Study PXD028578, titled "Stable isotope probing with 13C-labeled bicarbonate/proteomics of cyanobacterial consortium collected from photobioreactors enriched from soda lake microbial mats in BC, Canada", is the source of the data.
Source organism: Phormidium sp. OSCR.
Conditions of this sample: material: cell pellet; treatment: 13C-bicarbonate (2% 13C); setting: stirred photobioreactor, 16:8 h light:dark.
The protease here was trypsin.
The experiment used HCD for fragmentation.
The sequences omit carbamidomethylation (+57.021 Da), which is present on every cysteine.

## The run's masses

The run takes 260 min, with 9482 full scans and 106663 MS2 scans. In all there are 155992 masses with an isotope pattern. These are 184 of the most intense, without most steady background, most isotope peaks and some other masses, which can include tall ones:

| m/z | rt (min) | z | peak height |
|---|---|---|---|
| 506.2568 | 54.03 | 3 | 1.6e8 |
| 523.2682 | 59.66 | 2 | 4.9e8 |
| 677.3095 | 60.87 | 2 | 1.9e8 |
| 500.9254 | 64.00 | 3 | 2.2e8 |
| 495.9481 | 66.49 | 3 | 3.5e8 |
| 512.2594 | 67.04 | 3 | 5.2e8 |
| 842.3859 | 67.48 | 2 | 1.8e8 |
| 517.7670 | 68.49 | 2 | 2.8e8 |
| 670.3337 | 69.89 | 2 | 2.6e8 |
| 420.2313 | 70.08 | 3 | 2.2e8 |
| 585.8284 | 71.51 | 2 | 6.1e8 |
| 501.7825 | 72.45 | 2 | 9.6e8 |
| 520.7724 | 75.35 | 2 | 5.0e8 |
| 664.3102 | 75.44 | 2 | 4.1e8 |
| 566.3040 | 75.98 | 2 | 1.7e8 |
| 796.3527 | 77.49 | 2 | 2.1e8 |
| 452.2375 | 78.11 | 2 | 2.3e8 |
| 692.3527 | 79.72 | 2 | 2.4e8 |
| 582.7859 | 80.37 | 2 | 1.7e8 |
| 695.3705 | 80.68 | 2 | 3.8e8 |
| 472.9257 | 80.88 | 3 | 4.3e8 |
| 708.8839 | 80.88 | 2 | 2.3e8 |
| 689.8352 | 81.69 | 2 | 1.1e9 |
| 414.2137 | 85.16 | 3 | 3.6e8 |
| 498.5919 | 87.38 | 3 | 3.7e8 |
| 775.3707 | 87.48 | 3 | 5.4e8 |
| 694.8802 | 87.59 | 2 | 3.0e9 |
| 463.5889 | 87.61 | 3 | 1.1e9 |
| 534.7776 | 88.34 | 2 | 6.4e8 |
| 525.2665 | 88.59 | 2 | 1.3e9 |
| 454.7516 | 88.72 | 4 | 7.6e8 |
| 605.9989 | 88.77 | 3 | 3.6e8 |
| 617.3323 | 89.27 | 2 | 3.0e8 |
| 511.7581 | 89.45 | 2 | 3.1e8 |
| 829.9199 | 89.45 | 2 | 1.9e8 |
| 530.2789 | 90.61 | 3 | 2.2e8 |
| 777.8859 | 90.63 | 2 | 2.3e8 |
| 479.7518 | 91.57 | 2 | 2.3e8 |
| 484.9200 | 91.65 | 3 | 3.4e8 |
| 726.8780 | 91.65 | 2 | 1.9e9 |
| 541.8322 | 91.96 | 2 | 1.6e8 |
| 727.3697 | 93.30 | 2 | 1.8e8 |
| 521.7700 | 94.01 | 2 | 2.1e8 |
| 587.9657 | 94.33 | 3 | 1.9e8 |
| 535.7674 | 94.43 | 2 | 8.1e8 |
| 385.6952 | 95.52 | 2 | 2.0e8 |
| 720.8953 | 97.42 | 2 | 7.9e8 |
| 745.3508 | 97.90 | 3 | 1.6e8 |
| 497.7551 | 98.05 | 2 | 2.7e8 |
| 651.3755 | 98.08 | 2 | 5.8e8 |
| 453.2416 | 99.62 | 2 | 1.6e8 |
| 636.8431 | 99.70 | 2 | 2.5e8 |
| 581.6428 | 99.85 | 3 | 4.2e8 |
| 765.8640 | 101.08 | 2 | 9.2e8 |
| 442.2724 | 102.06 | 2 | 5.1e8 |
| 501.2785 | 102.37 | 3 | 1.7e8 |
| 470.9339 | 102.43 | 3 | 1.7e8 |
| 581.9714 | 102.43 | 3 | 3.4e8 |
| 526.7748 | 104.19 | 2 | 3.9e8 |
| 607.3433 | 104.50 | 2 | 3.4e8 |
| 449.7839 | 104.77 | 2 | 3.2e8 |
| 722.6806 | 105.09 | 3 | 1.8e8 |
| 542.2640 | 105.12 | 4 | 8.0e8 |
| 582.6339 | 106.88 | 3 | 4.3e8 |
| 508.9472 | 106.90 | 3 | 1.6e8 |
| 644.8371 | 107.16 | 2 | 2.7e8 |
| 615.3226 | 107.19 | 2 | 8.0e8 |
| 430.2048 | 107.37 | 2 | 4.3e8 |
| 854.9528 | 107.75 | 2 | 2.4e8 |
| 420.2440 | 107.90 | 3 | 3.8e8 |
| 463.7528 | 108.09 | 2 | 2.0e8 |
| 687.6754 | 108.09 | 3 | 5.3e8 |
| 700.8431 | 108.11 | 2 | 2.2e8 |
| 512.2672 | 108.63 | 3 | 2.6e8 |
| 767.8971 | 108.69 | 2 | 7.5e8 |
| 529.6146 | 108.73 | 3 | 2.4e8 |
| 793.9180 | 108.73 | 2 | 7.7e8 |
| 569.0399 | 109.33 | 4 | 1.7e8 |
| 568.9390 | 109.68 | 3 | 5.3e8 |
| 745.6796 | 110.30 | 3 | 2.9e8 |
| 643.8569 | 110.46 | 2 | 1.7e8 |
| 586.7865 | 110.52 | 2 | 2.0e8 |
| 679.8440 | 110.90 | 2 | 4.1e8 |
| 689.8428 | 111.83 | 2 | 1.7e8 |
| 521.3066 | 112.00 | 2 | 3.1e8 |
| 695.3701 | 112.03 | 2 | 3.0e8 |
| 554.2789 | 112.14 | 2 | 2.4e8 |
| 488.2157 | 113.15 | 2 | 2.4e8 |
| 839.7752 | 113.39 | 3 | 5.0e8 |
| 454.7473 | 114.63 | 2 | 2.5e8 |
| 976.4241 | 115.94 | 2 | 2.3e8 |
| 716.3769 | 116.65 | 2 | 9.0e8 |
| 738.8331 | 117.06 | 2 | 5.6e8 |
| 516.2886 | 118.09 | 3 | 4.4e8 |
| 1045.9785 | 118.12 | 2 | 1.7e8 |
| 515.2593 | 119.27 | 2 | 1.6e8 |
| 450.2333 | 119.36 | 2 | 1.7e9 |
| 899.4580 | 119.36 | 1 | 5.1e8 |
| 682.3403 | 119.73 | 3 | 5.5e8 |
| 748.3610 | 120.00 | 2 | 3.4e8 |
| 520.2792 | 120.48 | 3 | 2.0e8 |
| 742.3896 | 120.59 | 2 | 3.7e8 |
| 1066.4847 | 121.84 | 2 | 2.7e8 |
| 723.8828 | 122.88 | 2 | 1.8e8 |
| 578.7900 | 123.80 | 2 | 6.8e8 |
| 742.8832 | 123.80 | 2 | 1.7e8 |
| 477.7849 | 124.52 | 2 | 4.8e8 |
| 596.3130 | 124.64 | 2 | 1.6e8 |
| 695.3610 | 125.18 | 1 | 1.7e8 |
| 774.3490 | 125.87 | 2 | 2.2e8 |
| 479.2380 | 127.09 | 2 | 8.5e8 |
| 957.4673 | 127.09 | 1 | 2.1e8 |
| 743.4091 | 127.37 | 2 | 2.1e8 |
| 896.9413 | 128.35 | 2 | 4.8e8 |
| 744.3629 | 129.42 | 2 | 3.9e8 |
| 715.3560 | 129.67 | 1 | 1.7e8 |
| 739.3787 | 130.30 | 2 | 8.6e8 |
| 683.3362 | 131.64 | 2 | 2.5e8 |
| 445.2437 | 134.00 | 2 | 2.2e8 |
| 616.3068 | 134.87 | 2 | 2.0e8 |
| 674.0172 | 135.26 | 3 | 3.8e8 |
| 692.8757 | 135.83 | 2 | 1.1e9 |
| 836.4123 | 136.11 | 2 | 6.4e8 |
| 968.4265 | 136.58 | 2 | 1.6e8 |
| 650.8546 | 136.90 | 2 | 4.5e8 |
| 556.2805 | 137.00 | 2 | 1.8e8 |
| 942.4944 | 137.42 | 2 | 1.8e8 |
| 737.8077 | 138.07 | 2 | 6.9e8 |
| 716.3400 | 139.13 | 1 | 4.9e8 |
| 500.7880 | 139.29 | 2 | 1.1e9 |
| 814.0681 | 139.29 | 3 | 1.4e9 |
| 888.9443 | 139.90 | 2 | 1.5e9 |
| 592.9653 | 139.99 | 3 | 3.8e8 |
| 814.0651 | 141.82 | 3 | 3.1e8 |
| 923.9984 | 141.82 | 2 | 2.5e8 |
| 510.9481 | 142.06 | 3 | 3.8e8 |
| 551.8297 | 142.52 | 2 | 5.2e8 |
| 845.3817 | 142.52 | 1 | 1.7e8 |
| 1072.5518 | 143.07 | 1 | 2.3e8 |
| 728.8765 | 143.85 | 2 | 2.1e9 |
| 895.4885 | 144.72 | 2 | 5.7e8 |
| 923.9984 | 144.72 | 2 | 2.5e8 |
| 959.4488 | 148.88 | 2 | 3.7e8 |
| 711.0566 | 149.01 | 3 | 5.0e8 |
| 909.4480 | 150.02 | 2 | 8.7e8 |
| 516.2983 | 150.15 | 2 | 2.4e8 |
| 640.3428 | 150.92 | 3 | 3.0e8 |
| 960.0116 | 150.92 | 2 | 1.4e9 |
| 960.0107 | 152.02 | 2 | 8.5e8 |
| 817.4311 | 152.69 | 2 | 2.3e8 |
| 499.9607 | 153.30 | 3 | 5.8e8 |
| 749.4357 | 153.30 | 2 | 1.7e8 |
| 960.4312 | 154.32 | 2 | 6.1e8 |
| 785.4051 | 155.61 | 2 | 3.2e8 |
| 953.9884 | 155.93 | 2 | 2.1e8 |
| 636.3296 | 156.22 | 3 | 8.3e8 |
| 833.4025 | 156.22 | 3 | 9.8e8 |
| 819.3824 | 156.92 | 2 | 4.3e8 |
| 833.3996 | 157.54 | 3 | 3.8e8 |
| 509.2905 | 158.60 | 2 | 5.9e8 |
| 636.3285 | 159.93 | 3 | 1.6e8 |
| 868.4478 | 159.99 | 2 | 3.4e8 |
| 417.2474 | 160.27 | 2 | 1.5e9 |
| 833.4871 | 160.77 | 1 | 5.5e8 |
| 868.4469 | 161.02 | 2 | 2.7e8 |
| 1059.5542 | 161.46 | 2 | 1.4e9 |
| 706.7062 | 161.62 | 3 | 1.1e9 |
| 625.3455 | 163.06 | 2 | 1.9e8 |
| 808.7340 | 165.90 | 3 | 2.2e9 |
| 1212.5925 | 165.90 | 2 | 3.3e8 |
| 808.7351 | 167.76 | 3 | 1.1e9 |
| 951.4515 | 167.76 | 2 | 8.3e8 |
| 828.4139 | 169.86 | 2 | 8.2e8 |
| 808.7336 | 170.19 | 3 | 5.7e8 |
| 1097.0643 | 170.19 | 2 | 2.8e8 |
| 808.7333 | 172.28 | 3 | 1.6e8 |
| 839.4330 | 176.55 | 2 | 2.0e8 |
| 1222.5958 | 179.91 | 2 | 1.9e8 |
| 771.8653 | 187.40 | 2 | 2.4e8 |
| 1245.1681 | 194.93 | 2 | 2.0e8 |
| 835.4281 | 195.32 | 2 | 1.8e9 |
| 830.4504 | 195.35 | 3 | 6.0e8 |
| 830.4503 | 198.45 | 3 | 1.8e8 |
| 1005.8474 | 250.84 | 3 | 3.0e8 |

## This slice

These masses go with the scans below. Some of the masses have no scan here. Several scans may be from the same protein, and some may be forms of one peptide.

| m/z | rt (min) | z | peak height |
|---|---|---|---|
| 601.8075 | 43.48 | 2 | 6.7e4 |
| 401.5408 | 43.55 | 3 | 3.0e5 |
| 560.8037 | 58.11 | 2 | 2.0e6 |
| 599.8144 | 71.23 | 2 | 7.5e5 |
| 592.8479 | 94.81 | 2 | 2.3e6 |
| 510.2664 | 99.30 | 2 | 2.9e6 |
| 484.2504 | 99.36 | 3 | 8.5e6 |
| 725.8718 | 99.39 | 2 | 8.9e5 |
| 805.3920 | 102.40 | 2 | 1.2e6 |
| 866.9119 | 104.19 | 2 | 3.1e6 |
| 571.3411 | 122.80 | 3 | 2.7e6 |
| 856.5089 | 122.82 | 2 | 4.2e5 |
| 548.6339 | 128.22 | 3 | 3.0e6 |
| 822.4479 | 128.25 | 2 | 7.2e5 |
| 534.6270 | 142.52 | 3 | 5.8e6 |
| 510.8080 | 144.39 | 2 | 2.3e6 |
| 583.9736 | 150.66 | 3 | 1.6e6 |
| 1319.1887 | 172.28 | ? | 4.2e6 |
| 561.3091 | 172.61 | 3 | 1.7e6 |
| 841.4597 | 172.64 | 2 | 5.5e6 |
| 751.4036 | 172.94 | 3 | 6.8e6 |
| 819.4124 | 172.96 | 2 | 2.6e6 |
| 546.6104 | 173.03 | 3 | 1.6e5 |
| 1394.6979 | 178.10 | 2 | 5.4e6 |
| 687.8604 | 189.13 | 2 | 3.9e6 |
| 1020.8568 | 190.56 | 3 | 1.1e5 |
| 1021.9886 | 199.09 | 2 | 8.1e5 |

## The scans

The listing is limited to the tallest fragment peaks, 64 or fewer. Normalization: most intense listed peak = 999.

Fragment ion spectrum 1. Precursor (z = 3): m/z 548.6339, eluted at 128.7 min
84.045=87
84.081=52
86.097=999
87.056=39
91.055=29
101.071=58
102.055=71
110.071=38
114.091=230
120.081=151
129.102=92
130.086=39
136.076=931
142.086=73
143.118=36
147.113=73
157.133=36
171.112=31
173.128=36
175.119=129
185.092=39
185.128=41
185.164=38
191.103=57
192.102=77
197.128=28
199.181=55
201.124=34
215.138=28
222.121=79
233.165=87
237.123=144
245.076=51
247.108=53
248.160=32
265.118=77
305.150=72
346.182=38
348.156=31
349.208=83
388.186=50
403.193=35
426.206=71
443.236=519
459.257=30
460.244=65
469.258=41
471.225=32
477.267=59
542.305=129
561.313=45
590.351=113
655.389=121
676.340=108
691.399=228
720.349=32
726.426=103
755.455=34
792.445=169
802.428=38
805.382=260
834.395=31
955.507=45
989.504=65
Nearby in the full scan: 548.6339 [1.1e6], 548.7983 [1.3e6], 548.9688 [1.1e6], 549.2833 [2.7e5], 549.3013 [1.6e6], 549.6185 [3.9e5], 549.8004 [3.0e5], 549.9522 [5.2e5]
Best match: RAYGIDEIALVPGNR, 99%
Annotated peaks: 175.12 y1 | 346.18 y3 | 443.24 y4 | 222.12 y4^2 | 542.31 y5 | 655.39 y6 | 726.43 y7 | 561.31 b5 | 676.34 b6 | 805.38 b7 | 403.19 b7^2 | 989.50 b9 | 426.21 y4-17 | 143.12 GI-28 internal | 157.13 IA-28 internal | 171.11 GI internal | 185.13 IA internal | 197.13 VP internal | 245.08 DE internal | 84.05 Imm-E-18 | 86.10 Imm-L/I | 87.06 Imm-N | 102.06 Imm-E | 136.08 Imm-Y

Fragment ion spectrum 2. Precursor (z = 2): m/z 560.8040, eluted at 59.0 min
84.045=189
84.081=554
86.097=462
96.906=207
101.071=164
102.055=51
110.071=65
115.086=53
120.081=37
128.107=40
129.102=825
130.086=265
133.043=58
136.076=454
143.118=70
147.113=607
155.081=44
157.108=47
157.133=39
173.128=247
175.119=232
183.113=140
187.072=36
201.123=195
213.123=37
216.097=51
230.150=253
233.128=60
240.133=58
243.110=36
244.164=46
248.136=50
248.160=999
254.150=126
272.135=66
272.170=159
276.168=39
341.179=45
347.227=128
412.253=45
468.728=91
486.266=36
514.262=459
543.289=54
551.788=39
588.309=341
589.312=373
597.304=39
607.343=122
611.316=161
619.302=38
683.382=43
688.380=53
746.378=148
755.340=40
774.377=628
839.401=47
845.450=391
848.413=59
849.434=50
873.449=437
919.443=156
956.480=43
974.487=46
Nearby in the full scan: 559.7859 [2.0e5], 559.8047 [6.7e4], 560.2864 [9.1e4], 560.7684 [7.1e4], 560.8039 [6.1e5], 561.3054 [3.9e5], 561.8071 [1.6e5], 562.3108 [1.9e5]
Best match: RDIEPYVTK, 99%
Annotated peaks: 147.11 y1 | 248.16 y2 | 347.23 y3 | 607.34 y5 | 272.14 b2 | 514.26 b4 | 611.32 b5 | 774.38 b6 | 873.45 b7 | 974.49 b8 | 129.10 y1-18 | 130.09 y1-17 | 230.15 y2-18 | 956.48 b8-18 | 486.27 a4 | 746.38 a6 | 845.45 a7 | 173.13 VT-28 internal | 183.11 VT-18 internal | 201.12 VT internal | 84.05 Imm-E-18 | 84.08 Imm-K-17 | 86.10 Imm-L/I | 102.06 Imm-E | 136.08 Imm-Y

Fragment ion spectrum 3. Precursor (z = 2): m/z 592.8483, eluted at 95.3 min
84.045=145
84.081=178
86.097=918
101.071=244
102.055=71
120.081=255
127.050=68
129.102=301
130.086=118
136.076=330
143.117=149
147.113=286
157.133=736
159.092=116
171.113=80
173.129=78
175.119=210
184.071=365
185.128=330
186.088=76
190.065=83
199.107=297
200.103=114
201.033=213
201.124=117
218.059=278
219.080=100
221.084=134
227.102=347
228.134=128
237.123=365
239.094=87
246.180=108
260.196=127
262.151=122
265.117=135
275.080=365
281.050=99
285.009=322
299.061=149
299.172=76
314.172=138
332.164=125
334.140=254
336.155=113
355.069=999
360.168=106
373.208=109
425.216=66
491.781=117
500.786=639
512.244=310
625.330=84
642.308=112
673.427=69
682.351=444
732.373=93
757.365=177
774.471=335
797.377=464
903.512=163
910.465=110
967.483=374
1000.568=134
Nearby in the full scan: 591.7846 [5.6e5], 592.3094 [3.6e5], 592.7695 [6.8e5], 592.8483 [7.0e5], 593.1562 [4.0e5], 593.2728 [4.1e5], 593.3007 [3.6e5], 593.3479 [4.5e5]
Best match: AIPETSQVIVK, 99%
Annotated peaks: 147.11 y1 | 246.18 y2 | 673.43 y6 | 774.47 y7 | 903.51 y8 | 1000.57 y9 | 500.79 y9^2 | 185.13 b2 | 129.10 y1-18 | 130.09 y1-17 | 491.78 y9-18^2 | 157.13 a2 | 642.31 PETSQV internal | 84.05 Imm-E-18 | 84.08 Imm-K-17 | 86.10 Imm-L/I | 101.07 Imm-Q | 102.06 Imm-E

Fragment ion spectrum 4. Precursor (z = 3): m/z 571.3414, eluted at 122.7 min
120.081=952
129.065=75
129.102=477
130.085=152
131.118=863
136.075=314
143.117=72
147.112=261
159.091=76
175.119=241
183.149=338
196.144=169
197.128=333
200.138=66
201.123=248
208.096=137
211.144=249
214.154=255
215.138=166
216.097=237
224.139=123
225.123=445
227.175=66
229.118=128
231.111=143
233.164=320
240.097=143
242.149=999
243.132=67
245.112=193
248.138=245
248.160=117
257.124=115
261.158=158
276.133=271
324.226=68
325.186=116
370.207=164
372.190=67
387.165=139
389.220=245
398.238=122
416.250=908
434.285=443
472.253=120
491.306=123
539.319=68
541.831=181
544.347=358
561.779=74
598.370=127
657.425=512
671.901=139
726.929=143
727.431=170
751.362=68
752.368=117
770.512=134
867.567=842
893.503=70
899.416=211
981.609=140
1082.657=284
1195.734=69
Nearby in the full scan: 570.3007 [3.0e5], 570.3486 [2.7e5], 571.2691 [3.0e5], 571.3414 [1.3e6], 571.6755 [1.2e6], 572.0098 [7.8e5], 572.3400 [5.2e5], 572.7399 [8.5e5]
Best match: LQQFITNPIIKPATK, 99%
Annotated peaks: 147.11 y1 | 248.16 y2 | 416.25 y4 | 544.35 y5 | 657.43 y6 | 770.51 y7 | 867.57 y8 | 434.29 y8^2 | 981.61 y9 | 491.31 y9^2 | 1082.66 y10 | 541.83 y10^2 | 1195.73 y11 | 598.37 y11^2 | 671.90 y12^2 | 242.15 b2 | 370.21 b3 | 129.10 y1-18 | 130.09 y1-17 | 398.24 y4-18 | 726.93 y13-18^2 | 224.14 b2-18 | 225.12 b2-17 | 214.15 a2 | 183.15 PI-28 internal | 197.13 IT-18 internal | 211.14 PI internal | 215.14 IT internal | 216.10 TN internal | 227.18 II internal | 233.16 FI-28 internal | 248.14 QF-28 internal | 257.12 QQ internal | 261.16 FI internal | 276.13 QF internal | 324.23 PII internal | 325.19 NPI internal | 389.22 QFI internal | 120.08 Imm-F | 727.43 y13-18^2+i

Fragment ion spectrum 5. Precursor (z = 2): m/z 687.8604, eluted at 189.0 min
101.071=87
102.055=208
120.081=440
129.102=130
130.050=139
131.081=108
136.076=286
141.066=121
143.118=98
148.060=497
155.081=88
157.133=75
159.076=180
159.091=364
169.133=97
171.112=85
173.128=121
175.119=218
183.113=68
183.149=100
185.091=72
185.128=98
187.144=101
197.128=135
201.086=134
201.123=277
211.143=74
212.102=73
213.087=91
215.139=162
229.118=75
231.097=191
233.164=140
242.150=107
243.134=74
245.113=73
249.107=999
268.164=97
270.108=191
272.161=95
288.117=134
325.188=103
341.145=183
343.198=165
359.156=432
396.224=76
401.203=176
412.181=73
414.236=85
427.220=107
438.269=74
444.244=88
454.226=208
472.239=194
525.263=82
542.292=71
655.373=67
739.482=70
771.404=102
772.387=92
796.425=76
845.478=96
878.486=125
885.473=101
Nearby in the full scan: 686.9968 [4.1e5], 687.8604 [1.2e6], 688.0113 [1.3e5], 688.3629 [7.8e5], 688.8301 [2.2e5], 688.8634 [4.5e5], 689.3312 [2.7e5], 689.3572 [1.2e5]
Best match: GTEAIAQTLAGLTE, 99%
Annotated peaks: 148.06 y1 | 249.11 y2 | 159.08 b2 | 288.12 b3 | 359.16 b4 | 472.24 b5 | 772.39 b8 | 885.47 b9 | 130.05 y1-18 | 231.10 y2-18 | 401.20 y4-18 | 141.07 b2-18 | 270.11 b3-18 | 341.15 b4-18 | 454.23 b5-18 | 525.26 b6-18 | 131.08 a2 | 444.24 a5 | 143.12 GL-28 internal | 157.13 AI-28 internal | 171.11 GL internal | 185.13 AI internal | 187.14 TL-28 internal | 197.13 TL-18 internal | 201.09 EA internal | 215.14 TL internal | 242.15 LAG internal | 272.16 GLT internal | 325.19 QTL-18 internal | 343.20 QTL internal | 414.24 IAQT internal | 101.07 Imm-Q | 102.06 Imm-E

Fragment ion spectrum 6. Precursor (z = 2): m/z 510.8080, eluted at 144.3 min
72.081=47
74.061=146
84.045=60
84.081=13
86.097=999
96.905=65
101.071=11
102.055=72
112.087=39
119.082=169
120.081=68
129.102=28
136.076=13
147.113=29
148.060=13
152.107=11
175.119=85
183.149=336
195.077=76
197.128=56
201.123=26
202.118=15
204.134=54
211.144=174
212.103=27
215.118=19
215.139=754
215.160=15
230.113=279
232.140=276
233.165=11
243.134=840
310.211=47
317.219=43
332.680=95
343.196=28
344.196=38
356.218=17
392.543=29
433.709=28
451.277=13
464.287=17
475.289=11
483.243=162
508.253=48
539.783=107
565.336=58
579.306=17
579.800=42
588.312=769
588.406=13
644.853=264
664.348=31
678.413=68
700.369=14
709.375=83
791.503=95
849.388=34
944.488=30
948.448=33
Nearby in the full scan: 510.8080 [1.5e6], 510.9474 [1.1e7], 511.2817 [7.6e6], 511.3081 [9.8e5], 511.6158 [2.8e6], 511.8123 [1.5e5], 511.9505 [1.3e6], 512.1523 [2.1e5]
Best match: TQILTFLGK, 99%
Annotated peaks: 147.11 y1 | 204.13 y2 | 317.22 y3 | 464.29 y4 | 565.34 y5 | 678.41 y6 | 791.50 y7 | 230.11 b2 | 343.20 b3 | 129.10 y1-18 | 451.28 y8-18^2 | 212.10 b2-18 | 74.06 a1 | 202.12 a2 | 475.29 ILTF internal | 84.05 Imm-Q-17 | 84.08 Imm-K-17 | 86.10 Imm-L/I | 101.07 Imm-Q | 120.08 Imm-F

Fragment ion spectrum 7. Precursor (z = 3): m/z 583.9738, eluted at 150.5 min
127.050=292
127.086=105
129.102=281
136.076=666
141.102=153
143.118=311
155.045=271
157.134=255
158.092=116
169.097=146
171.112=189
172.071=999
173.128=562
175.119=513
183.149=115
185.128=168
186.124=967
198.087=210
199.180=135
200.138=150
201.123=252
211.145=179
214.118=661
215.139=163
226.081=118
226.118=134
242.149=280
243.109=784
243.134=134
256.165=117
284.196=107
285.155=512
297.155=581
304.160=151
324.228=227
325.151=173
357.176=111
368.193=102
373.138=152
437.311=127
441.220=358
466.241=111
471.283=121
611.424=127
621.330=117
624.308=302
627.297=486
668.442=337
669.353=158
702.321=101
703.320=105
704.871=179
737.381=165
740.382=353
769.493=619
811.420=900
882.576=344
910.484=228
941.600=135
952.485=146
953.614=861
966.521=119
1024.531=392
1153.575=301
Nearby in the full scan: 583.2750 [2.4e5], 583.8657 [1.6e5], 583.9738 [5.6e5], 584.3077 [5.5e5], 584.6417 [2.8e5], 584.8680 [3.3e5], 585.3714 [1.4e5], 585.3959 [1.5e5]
Best match: GNAVAALENVALWHER, 99%
Annotated peaks: 175.12 y1 | 304.16 y2 | 441.22 y3 | 627.30 y4 | 740.38 y5 | 811.42 y6 | 910.48 y7 | 1024.53 y8 | 1153.58 y9 | 669.35 y11^2 | 704.87 y12^2 | 172.07 b2 | 243.11 b3 | 158.09 y1-17 | 155.05 b2-17 | 226.08 b3-17 | 325.15 b4-17 | 466.24 b6-18 | 242.15 AVA internal | 256.17 AAL internal | 284.20 VAL internal | 285.16 NAV internal | 357.18 LEN internal

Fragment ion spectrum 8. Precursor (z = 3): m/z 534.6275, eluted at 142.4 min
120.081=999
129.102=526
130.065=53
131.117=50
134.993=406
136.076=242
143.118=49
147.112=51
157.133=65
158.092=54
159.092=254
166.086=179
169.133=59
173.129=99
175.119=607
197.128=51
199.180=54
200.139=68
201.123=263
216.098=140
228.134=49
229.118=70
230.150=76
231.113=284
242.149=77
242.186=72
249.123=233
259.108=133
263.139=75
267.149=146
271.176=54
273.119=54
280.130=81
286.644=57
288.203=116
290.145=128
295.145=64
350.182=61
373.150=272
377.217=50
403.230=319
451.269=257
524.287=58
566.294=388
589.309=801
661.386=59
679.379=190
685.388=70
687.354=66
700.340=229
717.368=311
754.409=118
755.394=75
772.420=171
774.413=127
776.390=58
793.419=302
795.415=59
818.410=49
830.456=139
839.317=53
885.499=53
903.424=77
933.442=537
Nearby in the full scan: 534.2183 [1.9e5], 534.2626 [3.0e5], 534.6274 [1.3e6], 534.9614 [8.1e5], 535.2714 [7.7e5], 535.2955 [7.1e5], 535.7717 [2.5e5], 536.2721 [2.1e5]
Best match: LKLDNTSLQWLDR, 98%
Annotated peaks: 175.12 y1 | 290.15 y2 | 403.23 y3 | 589.31 y4 | 717.37 y5 | 830.46 y6 | 242.19 b2 | 685.39 b6 | 772.42 b7 | 885.50 b8 | 158.09 y1-17 | 273.12 y2-17 | 286.64 y4-17^2 | 700.34 y5-17 | 350.18 y5-18^2 | 169.13 b3-18^2 | 754.41 b7-18 | 755.39 b7-17 | 159.09 Imm-W
Likely also present: EFNLDYLR/2 at m/z 535.27, with 288.20 y2 | 451.27 y3 | 566.29 y4 | 679.38 y5 | 793.42 y6

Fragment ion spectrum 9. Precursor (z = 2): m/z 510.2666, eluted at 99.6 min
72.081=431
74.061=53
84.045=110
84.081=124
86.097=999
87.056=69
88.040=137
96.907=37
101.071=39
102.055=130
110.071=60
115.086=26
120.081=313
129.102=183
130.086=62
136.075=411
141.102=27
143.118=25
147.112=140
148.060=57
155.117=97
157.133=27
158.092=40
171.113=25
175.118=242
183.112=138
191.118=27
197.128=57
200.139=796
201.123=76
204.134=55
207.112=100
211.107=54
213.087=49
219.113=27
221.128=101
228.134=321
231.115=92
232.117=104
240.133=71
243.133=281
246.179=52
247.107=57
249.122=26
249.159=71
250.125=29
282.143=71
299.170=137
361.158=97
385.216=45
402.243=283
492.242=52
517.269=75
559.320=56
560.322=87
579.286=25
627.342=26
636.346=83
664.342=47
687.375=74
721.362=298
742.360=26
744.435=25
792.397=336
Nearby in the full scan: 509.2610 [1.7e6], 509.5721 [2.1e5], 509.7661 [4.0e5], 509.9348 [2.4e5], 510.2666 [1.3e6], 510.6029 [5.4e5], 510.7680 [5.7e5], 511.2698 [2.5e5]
Best match: NLAGFDGVAR, 99%
Annotated peaks: 175.12 y1 | 402.24 y4 | 517.27 y5 | 664.34 y6 | 721.36 y7 | 792.40 y8 | 228.13 b2 | 299.17 b3 | 158.09 y1-17 | 385.22 y4-17 | 211.11 b2-17 | 282.14 b3-17 | 87.06 a1 | 200.14 a2 | 143.12 VA-28 internal | 171.11 VA internal | 72.08 Imm-V | 86.10 Imm-L/I | 88.04 Imm-D | 120.08 Imm-F

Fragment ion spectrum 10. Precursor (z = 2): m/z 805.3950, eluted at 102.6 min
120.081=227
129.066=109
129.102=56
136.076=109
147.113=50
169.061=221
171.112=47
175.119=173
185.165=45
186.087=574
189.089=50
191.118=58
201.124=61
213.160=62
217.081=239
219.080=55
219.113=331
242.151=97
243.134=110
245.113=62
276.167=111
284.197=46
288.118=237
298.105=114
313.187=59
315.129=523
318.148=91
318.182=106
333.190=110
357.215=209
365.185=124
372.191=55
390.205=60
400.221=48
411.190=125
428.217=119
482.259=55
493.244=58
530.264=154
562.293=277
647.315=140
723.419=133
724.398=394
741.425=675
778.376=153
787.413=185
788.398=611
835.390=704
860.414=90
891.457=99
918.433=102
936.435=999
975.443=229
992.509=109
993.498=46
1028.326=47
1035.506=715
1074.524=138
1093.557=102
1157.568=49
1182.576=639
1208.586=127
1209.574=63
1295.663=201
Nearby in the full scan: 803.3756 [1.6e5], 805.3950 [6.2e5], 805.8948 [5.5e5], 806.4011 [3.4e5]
Best match: GQELFISGTDSQTAR, 99%
Annotated peaks: 175.12 y1 | 562.29 y5 | 778.38 y7 | 835.39 y8 | 1035.51 y10 | 1182.58 y11 | 1295.66 y12 | 186.09 b2 | 315.13 b3 | 428.22 b4 | 169.06 b2-17 | 298.11 b3-17 | 411.19 b4-17 | 400.22 a4 | 372.19 ELF-18 internal | 390.21 ELF internal | 120.08 Imm-F

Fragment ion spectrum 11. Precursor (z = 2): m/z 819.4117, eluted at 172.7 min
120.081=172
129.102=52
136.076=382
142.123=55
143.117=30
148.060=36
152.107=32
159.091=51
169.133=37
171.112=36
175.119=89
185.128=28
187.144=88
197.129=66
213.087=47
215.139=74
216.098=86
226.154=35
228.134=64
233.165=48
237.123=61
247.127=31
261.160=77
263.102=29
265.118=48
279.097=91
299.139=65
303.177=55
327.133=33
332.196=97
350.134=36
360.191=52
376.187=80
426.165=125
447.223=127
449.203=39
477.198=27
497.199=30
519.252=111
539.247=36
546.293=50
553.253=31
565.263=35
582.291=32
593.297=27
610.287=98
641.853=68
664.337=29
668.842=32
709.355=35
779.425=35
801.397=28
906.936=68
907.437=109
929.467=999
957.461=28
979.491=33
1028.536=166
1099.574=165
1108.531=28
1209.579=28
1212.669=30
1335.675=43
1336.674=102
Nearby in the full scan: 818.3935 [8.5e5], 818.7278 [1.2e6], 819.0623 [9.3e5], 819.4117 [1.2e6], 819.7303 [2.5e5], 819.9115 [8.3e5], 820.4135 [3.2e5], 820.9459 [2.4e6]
Best match: YDFLAVPVVDSEQR, 99%
Annotated peaks: 175.12 y1 | 303.18 y2 | 519.25 y4 | 929.47 y8 | 1028.54 y9 | 1099.57 y10 | 279.10 b2 | 426.17 b3 | 539.25 b4 | 610.29 b5 | 709.36 b6 | 582.29 a5 | 143.12 AV-28 internal | 169.13 VP-28 internal | 171.11 AV internal | 185.13 LA internal | 197.13 VP internal | 233.17 FL-28 internal | 261.16 FL internal | 263.10 DF internal | 332.20 FLA internal | 376.19 DFL internal | 447.22 DFLA internal | 120.08 Imm-F | 136.08 Imm-Y

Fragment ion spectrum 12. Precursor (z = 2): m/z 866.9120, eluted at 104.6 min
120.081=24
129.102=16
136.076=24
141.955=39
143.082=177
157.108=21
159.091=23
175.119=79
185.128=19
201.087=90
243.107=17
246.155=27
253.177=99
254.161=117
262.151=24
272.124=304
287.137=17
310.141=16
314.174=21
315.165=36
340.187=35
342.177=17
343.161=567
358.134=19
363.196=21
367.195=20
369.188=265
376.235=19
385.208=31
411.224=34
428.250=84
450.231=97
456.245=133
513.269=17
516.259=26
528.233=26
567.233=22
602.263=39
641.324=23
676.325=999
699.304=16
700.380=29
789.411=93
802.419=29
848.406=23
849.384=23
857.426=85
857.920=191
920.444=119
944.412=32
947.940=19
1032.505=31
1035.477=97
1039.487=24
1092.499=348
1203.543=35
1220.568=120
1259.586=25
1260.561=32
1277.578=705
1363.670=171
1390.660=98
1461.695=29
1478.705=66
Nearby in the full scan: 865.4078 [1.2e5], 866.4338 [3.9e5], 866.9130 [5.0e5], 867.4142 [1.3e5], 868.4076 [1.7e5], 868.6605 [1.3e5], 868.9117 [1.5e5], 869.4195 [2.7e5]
Best match: AAEAIGQGDMIPESTSR, 99%
Annotated peaks: 175.12 y1 | 262.15 y2 | 363.20 y3 | 450.23 y4 | 676.33 y6 | 789.41 y7 | 920.44 y8 | 1035.48 y9 | 1092.50 y10 | 1277.58 y12 | 1390.66 y13 | 1461.70 y14 | 143.08 b2 | 272.12 b3 | 343.16 b4 | 456.25 b5 | 513.27 b6 | 641.32 b7 | 944.41 b10 | 157.11 y1-18 | 602.26 y11-17^2 | 1260.56 y12-17 | 1039.49 b11-18 | 315.17 a4 | 428.25 a5 | 185.13 AI internal | 201.09 AE internal | 243.11 GQG internal | 340.19 IPE internal | 358.13 GQGD internal | 385.21 AEAI internal

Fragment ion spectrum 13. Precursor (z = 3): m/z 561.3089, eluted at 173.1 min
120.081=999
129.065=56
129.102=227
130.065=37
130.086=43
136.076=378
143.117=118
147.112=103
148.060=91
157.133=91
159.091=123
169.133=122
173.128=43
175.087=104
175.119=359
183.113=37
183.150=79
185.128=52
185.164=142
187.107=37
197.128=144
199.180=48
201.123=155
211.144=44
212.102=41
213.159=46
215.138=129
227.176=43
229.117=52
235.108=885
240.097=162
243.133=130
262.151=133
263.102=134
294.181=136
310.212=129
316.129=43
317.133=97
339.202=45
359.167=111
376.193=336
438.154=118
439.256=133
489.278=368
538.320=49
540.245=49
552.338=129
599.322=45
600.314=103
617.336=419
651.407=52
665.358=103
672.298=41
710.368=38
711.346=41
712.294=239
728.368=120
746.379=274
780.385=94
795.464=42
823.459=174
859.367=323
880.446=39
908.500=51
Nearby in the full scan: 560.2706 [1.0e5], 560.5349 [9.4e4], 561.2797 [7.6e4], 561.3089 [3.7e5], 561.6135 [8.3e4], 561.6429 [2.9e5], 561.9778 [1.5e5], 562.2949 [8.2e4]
Best match: LPVLEVDGLEQLNSR, 99%
Annotated peaks: 175.12 y1 | 262.15 y2 | 376.19 y3 | 489.28 y4 | 617.34 y5 | 746.38 y6 | 211.14 b2 | 310.21 b3 | 552.34 b5 | 651.41 b6 | 823.46 b8 | 359.17 y3-17 | 599.32 y5-18 | 600.31 y5-17 | 728.37 y6-18 | 183.15 a2 | 795.46 a8 | 439.26 PVLE internal | 538.32 PVLEV internal

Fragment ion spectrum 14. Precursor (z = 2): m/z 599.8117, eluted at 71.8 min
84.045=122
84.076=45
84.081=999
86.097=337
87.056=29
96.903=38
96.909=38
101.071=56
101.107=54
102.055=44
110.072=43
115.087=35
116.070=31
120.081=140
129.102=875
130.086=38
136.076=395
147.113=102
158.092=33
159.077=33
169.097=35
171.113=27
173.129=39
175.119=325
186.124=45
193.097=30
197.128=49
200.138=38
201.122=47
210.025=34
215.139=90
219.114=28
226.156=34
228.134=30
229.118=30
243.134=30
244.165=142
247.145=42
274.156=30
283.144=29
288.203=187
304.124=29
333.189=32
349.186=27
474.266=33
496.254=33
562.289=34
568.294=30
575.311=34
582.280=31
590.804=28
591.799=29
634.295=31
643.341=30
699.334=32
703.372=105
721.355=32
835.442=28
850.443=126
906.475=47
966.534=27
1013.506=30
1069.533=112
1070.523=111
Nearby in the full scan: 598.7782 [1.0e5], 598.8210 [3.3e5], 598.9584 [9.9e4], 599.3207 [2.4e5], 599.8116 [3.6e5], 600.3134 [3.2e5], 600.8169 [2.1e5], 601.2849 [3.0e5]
Best match: KGYFQTGELR, 99%
Annotated peaks: 175.12 y1 | 288.20 y2 | 474.27 y4 | 575.31 y5 | 703.37 y6 | 850.44 y7 | 1013.51 y8 | 1070.52 y9 | 186.12 b2 | 349.19 b3 | 496.25 b4 | 158.09 y1-17 | 169.10 b2-17 | 101.11 a1 | 590.80 parent-18^2 | 84.05 Imm-E-18 | 84.08 Imm-K-17 | 86.10 Imm-L/I | 101.07 Imm-Q | 102.06 Imm-E | 120.08 Imm-F | 136.08 Imm-Y

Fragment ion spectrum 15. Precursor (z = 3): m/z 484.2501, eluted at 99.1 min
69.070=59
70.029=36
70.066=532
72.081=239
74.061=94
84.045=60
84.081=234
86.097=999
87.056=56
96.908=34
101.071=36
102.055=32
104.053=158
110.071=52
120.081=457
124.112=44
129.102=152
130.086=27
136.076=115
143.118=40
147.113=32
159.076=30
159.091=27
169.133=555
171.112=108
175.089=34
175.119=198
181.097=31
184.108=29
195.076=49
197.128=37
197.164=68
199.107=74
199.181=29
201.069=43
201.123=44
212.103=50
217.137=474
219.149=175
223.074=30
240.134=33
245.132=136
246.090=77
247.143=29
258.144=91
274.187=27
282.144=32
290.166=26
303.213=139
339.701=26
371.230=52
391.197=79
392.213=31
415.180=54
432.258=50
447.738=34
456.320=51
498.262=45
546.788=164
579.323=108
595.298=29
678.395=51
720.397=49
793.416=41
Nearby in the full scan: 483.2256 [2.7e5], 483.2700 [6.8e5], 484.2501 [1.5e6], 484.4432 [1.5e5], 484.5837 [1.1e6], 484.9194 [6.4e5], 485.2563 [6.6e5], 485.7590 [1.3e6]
Best match: IMNPTTDVFEKR, 99%
Annotated peaks: 175.12 y1 | 303.21 y2 | 432.26 y3 | 579.32 y4 | 290.17 y4^2 | 678.40 y5 | 339.70 y5^2 | 793.42 y6 | 447.74 y7^2 | 498.26 y8^2 | 546.79 y9^2 | 245.13 b2 | 595.30 y10-17^2 | 217.14 a2 | 171.11 PT-28 internal | 181.10 PT-18 internal | 184.11 NP-28 internal | 199.11 PT internal | 212.10 NP internal | 219.15 VF-28 internal | 240.13 EK-18 internal | 246.09 MN internal | 247.14 VF internal | 258.14 EK internal | 415.18 PTTD internal | 70.07 Imm-P | 72.08 Imm-V | 74.06 Imm-T | 84.05 Imm-E-18 | 84.08 Imm-K-17 | 86.10 Imm-L/I | 87.06 Imm-N | 102.06 Imm-E | 104.05 Imm-M | 120.08 Imm-F

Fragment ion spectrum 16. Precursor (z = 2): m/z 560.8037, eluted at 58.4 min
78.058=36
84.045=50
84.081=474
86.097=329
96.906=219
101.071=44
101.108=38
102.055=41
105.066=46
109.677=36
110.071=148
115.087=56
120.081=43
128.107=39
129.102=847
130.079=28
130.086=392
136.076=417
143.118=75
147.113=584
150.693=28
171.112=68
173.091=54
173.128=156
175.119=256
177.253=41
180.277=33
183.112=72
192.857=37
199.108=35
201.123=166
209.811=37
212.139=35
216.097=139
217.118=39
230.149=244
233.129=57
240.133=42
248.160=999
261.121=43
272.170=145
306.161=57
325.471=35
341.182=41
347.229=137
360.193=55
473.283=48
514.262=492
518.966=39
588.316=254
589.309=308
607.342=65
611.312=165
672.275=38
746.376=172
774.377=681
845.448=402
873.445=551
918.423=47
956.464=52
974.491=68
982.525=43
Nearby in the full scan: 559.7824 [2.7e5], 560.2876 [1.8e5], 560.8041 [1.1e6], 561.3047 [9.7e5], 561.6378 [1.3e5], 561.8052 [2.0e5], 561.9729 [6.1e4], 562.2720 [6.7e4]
Same precursor as scan 2. The peaks in common include that scan's b5, b6, b7, b8, y1, y2, y3 and y5.
Best match: RDIEPYVTK, 98%
Annotated peaks: 147.11 y1 | 248.16 y2 | 347.23 y3 | 607.34 y5 | 514.26 b4 | 611.31 b5 | 306.16 b5^2 | 774.38 b6 | 873.45 b7 | 974.49 b8 | 129.10 y1-18 | 130.09 y1-17 | 230.15 y2-18 | 845.45 a7 | 173.13 VT-28 internal | 183.11 VT-18 internal | 201.12 VT internal | 233.13 PY-28 internal | 261.12 PY internal | 360.19 PYV internal | 84.05 Imm-E-18 | 84.08 Imm-K-17 | 86.10 Imm-L/I | 101.11 Imm-K | 102.06 Imm-E | 136.08 Imm-Y

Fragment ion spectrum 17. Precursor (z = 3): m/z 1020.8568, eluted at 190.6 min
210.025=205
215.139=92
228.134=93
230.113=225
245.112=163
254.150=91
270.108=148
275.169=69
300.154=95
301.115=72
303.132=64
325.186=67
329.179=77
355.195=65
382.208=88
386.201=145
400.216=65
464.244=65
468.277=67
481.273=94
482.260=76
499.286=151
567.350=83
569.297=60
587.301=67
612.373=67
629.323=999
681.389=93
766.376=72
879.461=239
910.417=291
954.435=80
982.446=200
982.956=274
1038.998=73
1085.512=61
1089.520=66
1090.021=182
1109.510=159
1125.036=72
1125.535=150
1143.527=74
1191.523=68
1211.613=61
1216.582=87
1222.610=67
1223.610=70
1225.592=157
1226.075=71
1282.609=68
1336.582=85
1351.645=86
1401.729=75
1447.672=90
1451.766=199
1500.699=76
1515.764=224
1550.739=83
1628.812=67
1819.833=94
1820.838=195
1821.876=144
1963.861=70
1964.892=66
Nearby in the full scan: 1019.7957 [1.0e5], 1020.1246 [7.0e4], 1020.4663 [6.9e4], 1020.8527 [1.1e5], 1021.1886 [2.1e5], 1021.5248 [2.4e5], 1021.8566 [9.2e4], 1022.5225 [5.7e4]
Best match: GLTQVLSLATLGSPGDAQELDDLHPQEQK, 99%
Annotated peaks: 275.17 y2 | 629.32 y5 | 766.38 y6 | 879.46 y7 | 1109.51 y9 | 1222.61 y10 | 1351.65 y11 | 1550.74 y13 | 1819.83 y16 | 910.42 y16^2 | 1963.86 y18 | 982.45 y18^2 | 1039.00 y19^2 | 1089.52 y20^2 | 1125.04 y21^2 | 400.22 b4 | 499.29 b5 | 612.37 b6 | 386.20 y3-18 | 1216.58 y23-17^2 | 254.15 b3-18 | 382.21 b4-18 | 481.27 b5-18 | 482.26 b5-17 | 681.39 b7-18 | 215.14 LT internal | 228.13 QV internal | 230.11 TQ internal | 270.11 PGD internal | 329.18 TQV internal | 355.20 LGSP internal | 982.96 y18^2+i | 1125.54 y21^2+i | 1223.61 y10+i | 1820.84 y16+i

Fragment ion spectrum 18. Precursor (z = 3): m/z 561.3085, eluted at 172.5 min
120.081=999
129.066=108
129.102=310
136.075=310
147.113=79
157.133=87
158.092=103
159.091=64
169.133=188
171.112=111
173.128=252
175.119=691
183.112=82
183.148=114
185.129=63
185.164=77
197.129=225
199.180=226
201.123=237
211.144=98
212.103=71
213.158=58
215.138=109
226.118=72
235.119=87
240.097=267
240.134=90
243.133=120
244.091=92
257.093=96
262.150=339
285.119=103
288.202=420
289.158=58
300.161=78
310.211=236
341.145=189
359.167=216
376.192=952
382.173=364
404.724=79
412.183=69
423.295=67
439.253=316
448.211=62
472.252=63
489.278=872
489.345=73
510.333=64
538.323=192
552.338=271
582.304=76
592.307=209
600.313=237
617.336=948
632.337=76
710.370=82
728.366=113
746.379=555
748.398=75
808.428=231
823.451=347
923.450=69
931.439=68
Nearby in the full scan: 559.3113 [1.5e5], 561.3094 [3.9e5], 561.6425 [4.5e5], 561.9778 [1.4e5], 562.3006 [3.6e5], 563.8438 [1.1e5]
Same precursor as scan 13. The peaks in common include scan 13's b5, b8, y1, y2, y3, y4, y5 and y6.
Best match: LPVLEVDGLEQLNSR, 99%
Annotated peaks: 175.12 y1 | 262.15 y2 | 376.19 y3 | 489.28 y4 | 617.34 y5 | 746.38 y6 | 211.14 b2 | 310.21 b3 | 423.30 b4 | 552.34 b5 | 823.45 b8 | 158.09 y1-17 | 359.17 y3-17 | 472.25 y4-17 | 600.31 y5-17 | 728.37 y6-18 | 183.15 a2 | 169.13 PV-28 internal | 171.11 GL internal | 185.16 VL-28 internal | 197.13 PV internal | 213.16 VL internal | 215.14 LE-28 internal | 243.13 LE internal | 439.25 PVLE internal | 538.32 PVLEV internal

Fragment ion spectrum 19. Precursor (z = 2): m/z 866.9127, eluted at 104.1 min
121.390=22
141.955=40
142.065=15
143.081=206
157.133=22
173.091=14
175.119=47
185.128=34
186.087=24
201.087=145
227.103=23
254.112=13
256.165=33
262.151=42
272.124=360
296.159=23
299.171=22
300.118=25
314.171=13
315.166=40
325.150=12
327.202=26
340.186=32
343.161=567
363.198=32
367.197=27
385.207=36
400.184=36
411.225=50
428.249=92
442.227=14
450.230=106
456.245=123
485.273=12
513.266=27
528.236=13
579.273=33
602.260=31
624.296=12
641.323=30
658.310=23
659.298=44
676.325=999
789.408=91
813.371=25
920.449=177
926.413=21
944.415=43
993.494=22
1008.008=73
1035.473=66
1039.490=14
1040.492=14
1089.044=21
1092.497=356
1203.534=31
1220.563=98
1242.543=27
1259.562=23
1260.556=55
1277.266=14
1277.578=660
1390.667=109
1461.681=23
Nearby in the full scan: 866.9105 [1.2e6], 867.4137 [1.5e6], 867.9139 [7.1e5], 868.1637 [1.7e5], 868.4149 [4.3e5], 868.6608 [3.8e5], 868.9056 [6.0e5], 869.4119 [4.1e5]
The same precursor as scan 12. The peaks in common include that scan's y4, y6, y7, y8, y9, y10, y12 and y13.
Best match: AAEAIGQGDMIPESTSR, 99%
Annotated peaks: 175.12 y1 | 262.15 y2 | 363.20 y3 | 450.23 y4 | 579.27 y5 | 676.33 y6 | 789.41 y7 | 920.45 y8 | 1035.47 y9 | 1092.50 y10 | 1220.56 y11 | 1277.58 y12 | 1390.67 y13 | 143.08 b2 | 272.12 b3 | 343.16 b4 | 456.25 b5 | 513.27 b6 | 641.32 b7 | 813.37 b9 | 944.42 b10 | 658.31 y6-18 | 659.30 y6-17 | 1203.53 y11-17 | 1259.56 y12-18 | 1260.56 y12-17 | 254.11 b3-18 | 325.15 b4-18 | 624.30 b7-17 | 1039.49 b11-18 | 315.17 a4 | 428.25 a5 | 485.27 a6 | 157.13 AI-28 internal | 173.09 AE-28 internal | 185.13 AI internal | 186.09 GQ internal | 201.09 AE internal | 227.10 PE internal | 296.16 EAI-18 internal | 299.17 IGQ internal | 314.17 EAI internal | 340.19 IPE internal | 385.21 AEAI internal | 1040.49 b11-18+i

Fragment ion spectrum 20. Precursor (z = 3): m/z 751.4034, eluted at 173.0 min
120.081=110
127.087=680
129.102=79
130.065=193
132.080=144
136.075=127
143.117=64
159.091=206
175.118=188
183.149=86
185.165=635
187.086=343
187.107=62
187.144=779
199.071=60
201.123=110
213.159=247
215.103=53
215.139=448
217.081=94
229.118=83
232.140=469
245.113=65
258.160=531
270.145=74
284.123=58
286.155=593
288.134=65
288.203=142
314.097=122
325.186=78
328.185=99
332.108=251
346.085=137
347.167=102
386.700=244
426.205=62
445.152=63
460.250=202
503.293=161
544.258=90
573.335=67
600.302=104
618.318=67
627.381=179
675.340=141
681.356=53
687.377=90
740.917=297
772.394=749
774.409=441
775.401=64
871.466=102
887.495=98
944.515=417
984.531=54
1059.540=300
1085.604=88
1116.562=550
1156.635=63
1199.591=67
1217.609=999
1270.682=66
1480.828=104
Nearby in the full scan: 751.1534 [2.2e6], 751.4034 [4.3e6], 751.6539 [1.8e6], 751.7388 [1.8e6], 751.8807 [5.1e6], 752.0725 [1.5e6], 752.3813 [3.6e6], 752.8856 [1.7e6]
Best match: TLVDDDIPLNAGCLKPLEIR, 90%
Annotated peaks: 175.12 y1 | 288.20 y2 | 627.38 y5 | 1085.60 y9 | 1156.64 y10 | 1270.68 y11 | 1480.83 y13 | 740.92 y13^2 | 215.14 b2 | 544.26 b5 | 187.14 a2

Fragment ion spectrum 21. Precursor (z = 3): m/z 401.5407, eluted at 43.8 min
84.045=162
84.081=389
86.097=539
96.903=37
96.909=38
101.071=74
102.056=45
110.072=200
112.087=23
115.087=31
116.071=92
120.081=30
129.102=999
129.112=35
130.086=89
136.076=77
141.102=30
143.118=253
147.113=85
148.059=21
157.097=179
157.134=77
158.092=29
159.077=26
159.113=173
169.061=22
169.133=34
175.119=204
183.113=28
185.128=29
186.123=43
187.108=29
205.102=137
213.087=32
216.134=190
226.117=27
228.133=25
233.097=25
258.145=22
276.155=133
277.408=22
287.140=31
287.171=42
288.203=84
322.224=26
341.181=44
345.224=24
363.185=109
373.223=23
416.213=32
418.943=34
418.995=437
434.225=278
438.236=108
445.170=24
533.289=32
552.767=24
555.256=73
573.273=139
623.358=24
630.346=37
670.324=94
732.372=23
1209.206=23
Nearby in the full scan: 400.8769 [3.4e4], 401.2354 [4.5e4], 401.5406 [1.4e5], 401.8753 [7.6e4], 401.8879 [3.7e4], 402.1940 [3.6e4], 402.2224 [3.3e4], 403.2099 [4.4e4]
Best match: TMKPDPVASKE, 99%
Annotated peaks: 148.06 y1 | 276.16 y2 | 363.19 y3 | 434.23 y4 | 533.29 y5 | 630.35 y6 | 233.10 b2 | 573.27 b5 | 287.14 b5^2 | 670.32 b6 | 258.15 y2-18 | 416.21 y4-18 | 555.26 b5-18 | 205.10 a2 | 84.05 Imm-E-18 | 84.08 Imm-K-17 | 102.06 Imm-E

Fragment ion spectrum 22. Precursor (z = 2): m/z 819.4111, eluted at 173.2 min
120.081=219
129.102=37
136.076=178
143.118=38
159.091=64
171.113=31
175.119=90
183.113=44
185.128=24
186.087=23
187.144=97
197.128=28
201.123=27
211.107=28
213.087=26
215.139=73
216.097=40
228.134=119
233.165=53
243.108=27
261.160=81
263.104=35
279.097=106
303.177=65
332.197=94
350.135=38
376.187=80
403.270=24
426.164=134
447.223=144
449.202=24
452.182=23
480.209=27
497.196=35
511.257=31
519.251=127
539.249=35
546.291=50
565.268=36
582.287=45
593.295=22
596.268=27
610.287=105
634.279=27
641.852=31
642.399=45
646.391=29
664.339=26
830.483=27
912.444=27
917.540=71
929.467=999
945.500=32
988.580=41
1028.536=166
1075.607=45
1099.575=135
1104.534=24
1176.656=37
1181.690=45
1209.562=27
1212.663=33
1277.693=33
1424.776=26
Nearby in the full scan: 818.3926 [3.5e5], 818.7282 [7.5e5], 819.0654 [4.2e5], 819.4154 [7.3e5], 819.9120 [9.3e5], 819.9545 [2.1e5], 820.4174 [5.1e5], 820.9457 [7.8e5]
The same precursor as scan 11. The peaks in common include scan 11's b4, b5, y1, y2, y4, y8, y9 and y10.
Best match: YDFLAVPVVDSEQR, 99%
Annotated peaks: 175.12 y1 | 303.18 y2 | 519.25 y4 | 634.28 y5 | 929.47 y8 | 1028.54 y9 | 1099.58 y10 | 1212.66 y11 | 279.10 b2 | 426.16 b3 | 539.25 b4 | 610.29 b5 | 912.44 y8-17 | 511.26 a4 | 143.12 AV-28 internal | 171.11 AV internal | 185.13 LA internal | 197.13 VP internal | 233.17 FL-28 internal | 261.16 FL internal | 263.10 DF internal | 332.20 FLA internal | 376.19 DFL internal | 447.22 DFLA internal | 120.08 Imm-F | 136.08 Imm-Y

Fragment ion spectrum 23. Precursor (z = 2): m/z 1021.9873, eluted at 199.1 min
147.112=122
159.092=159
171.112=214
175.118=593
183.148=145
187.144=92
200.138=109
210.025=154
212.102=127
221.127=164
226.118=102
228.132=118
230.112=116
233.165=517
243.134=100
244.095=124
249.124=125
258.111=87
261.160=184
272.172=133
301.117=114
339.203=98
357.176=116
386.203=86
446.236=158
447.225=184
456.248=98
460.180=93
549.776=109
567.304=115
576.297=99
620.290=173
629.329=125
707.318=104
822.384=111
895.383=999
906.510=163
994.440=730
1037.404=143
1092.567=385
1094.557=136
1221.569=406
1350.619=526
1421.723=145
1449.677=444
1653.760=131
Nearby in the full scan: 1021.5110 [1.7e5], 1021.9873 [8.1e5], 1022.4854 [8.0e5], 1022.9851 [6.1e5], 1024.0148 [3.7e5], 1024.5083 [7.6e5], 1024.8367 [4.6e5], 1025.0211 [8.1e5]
Best match: no confident match

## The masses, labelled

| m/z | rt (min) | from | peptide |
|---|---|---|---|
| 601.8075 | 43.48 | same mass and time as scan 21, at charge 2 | TMKPDPVASKE |
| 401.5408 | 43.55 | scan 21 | TMKPDPVASKE |
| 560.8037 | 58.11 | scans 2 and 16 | RDIEPYVTK |
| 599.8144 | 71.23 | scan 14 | KGYFQTGELR |
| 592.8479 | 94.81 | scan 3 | AIPETSQVIVK |
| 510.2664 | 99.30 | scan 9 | NLAGFDGVAR |
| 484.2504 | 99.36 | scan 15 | IMNPTTDVFEKR |
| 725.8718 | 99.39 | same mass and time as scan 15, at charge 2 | IMNPTTDVFEKR |
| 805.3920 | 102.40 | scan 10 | GQELFISGTDSQTAR |
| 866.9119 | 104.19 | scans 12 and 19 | AAEAIGQGDMIPESTSR |
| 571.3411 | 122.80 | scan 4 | LQQFITNPIIKPATK |
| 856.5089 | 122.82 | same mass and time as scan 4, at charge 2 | LQQFITNPIIKPATK |
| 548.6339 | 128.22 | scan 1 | RAYGIDEIALVPGNR |
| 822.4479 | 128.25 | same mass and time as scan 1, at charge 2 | RAYGIDEIALVPGNR |
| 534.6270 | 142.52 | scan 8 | LKLDNTSLQWLDR |
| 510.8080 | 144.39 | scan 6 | TQILTFLGK |
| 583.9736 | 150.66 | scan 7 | GNAVAALENVALWHER |
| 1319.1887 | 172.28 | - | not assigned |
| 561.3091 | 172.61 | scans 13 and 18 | LPVLEVDGLEQLNSR |
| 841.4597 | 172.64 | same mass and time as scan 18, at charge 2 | LPVLEVDGLEQLNSR |
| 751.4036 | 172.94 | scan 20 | TLVDDDIPLNAGCLKPLEIR |
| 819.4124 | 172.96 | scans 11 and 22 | YDFLAVPVVDSEQR |
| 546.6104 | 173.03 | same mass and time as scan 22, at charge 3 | YDFLAVPVVDSEQR |
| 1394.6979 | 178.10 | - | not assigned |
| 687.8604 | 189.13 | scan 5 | GTEAIAQTLAGLTE |
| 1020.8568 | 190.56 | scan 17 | GLTQVLSLATLGSPGDAQELDDLHPQEQK |
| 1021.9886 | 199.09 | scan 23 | not assigned |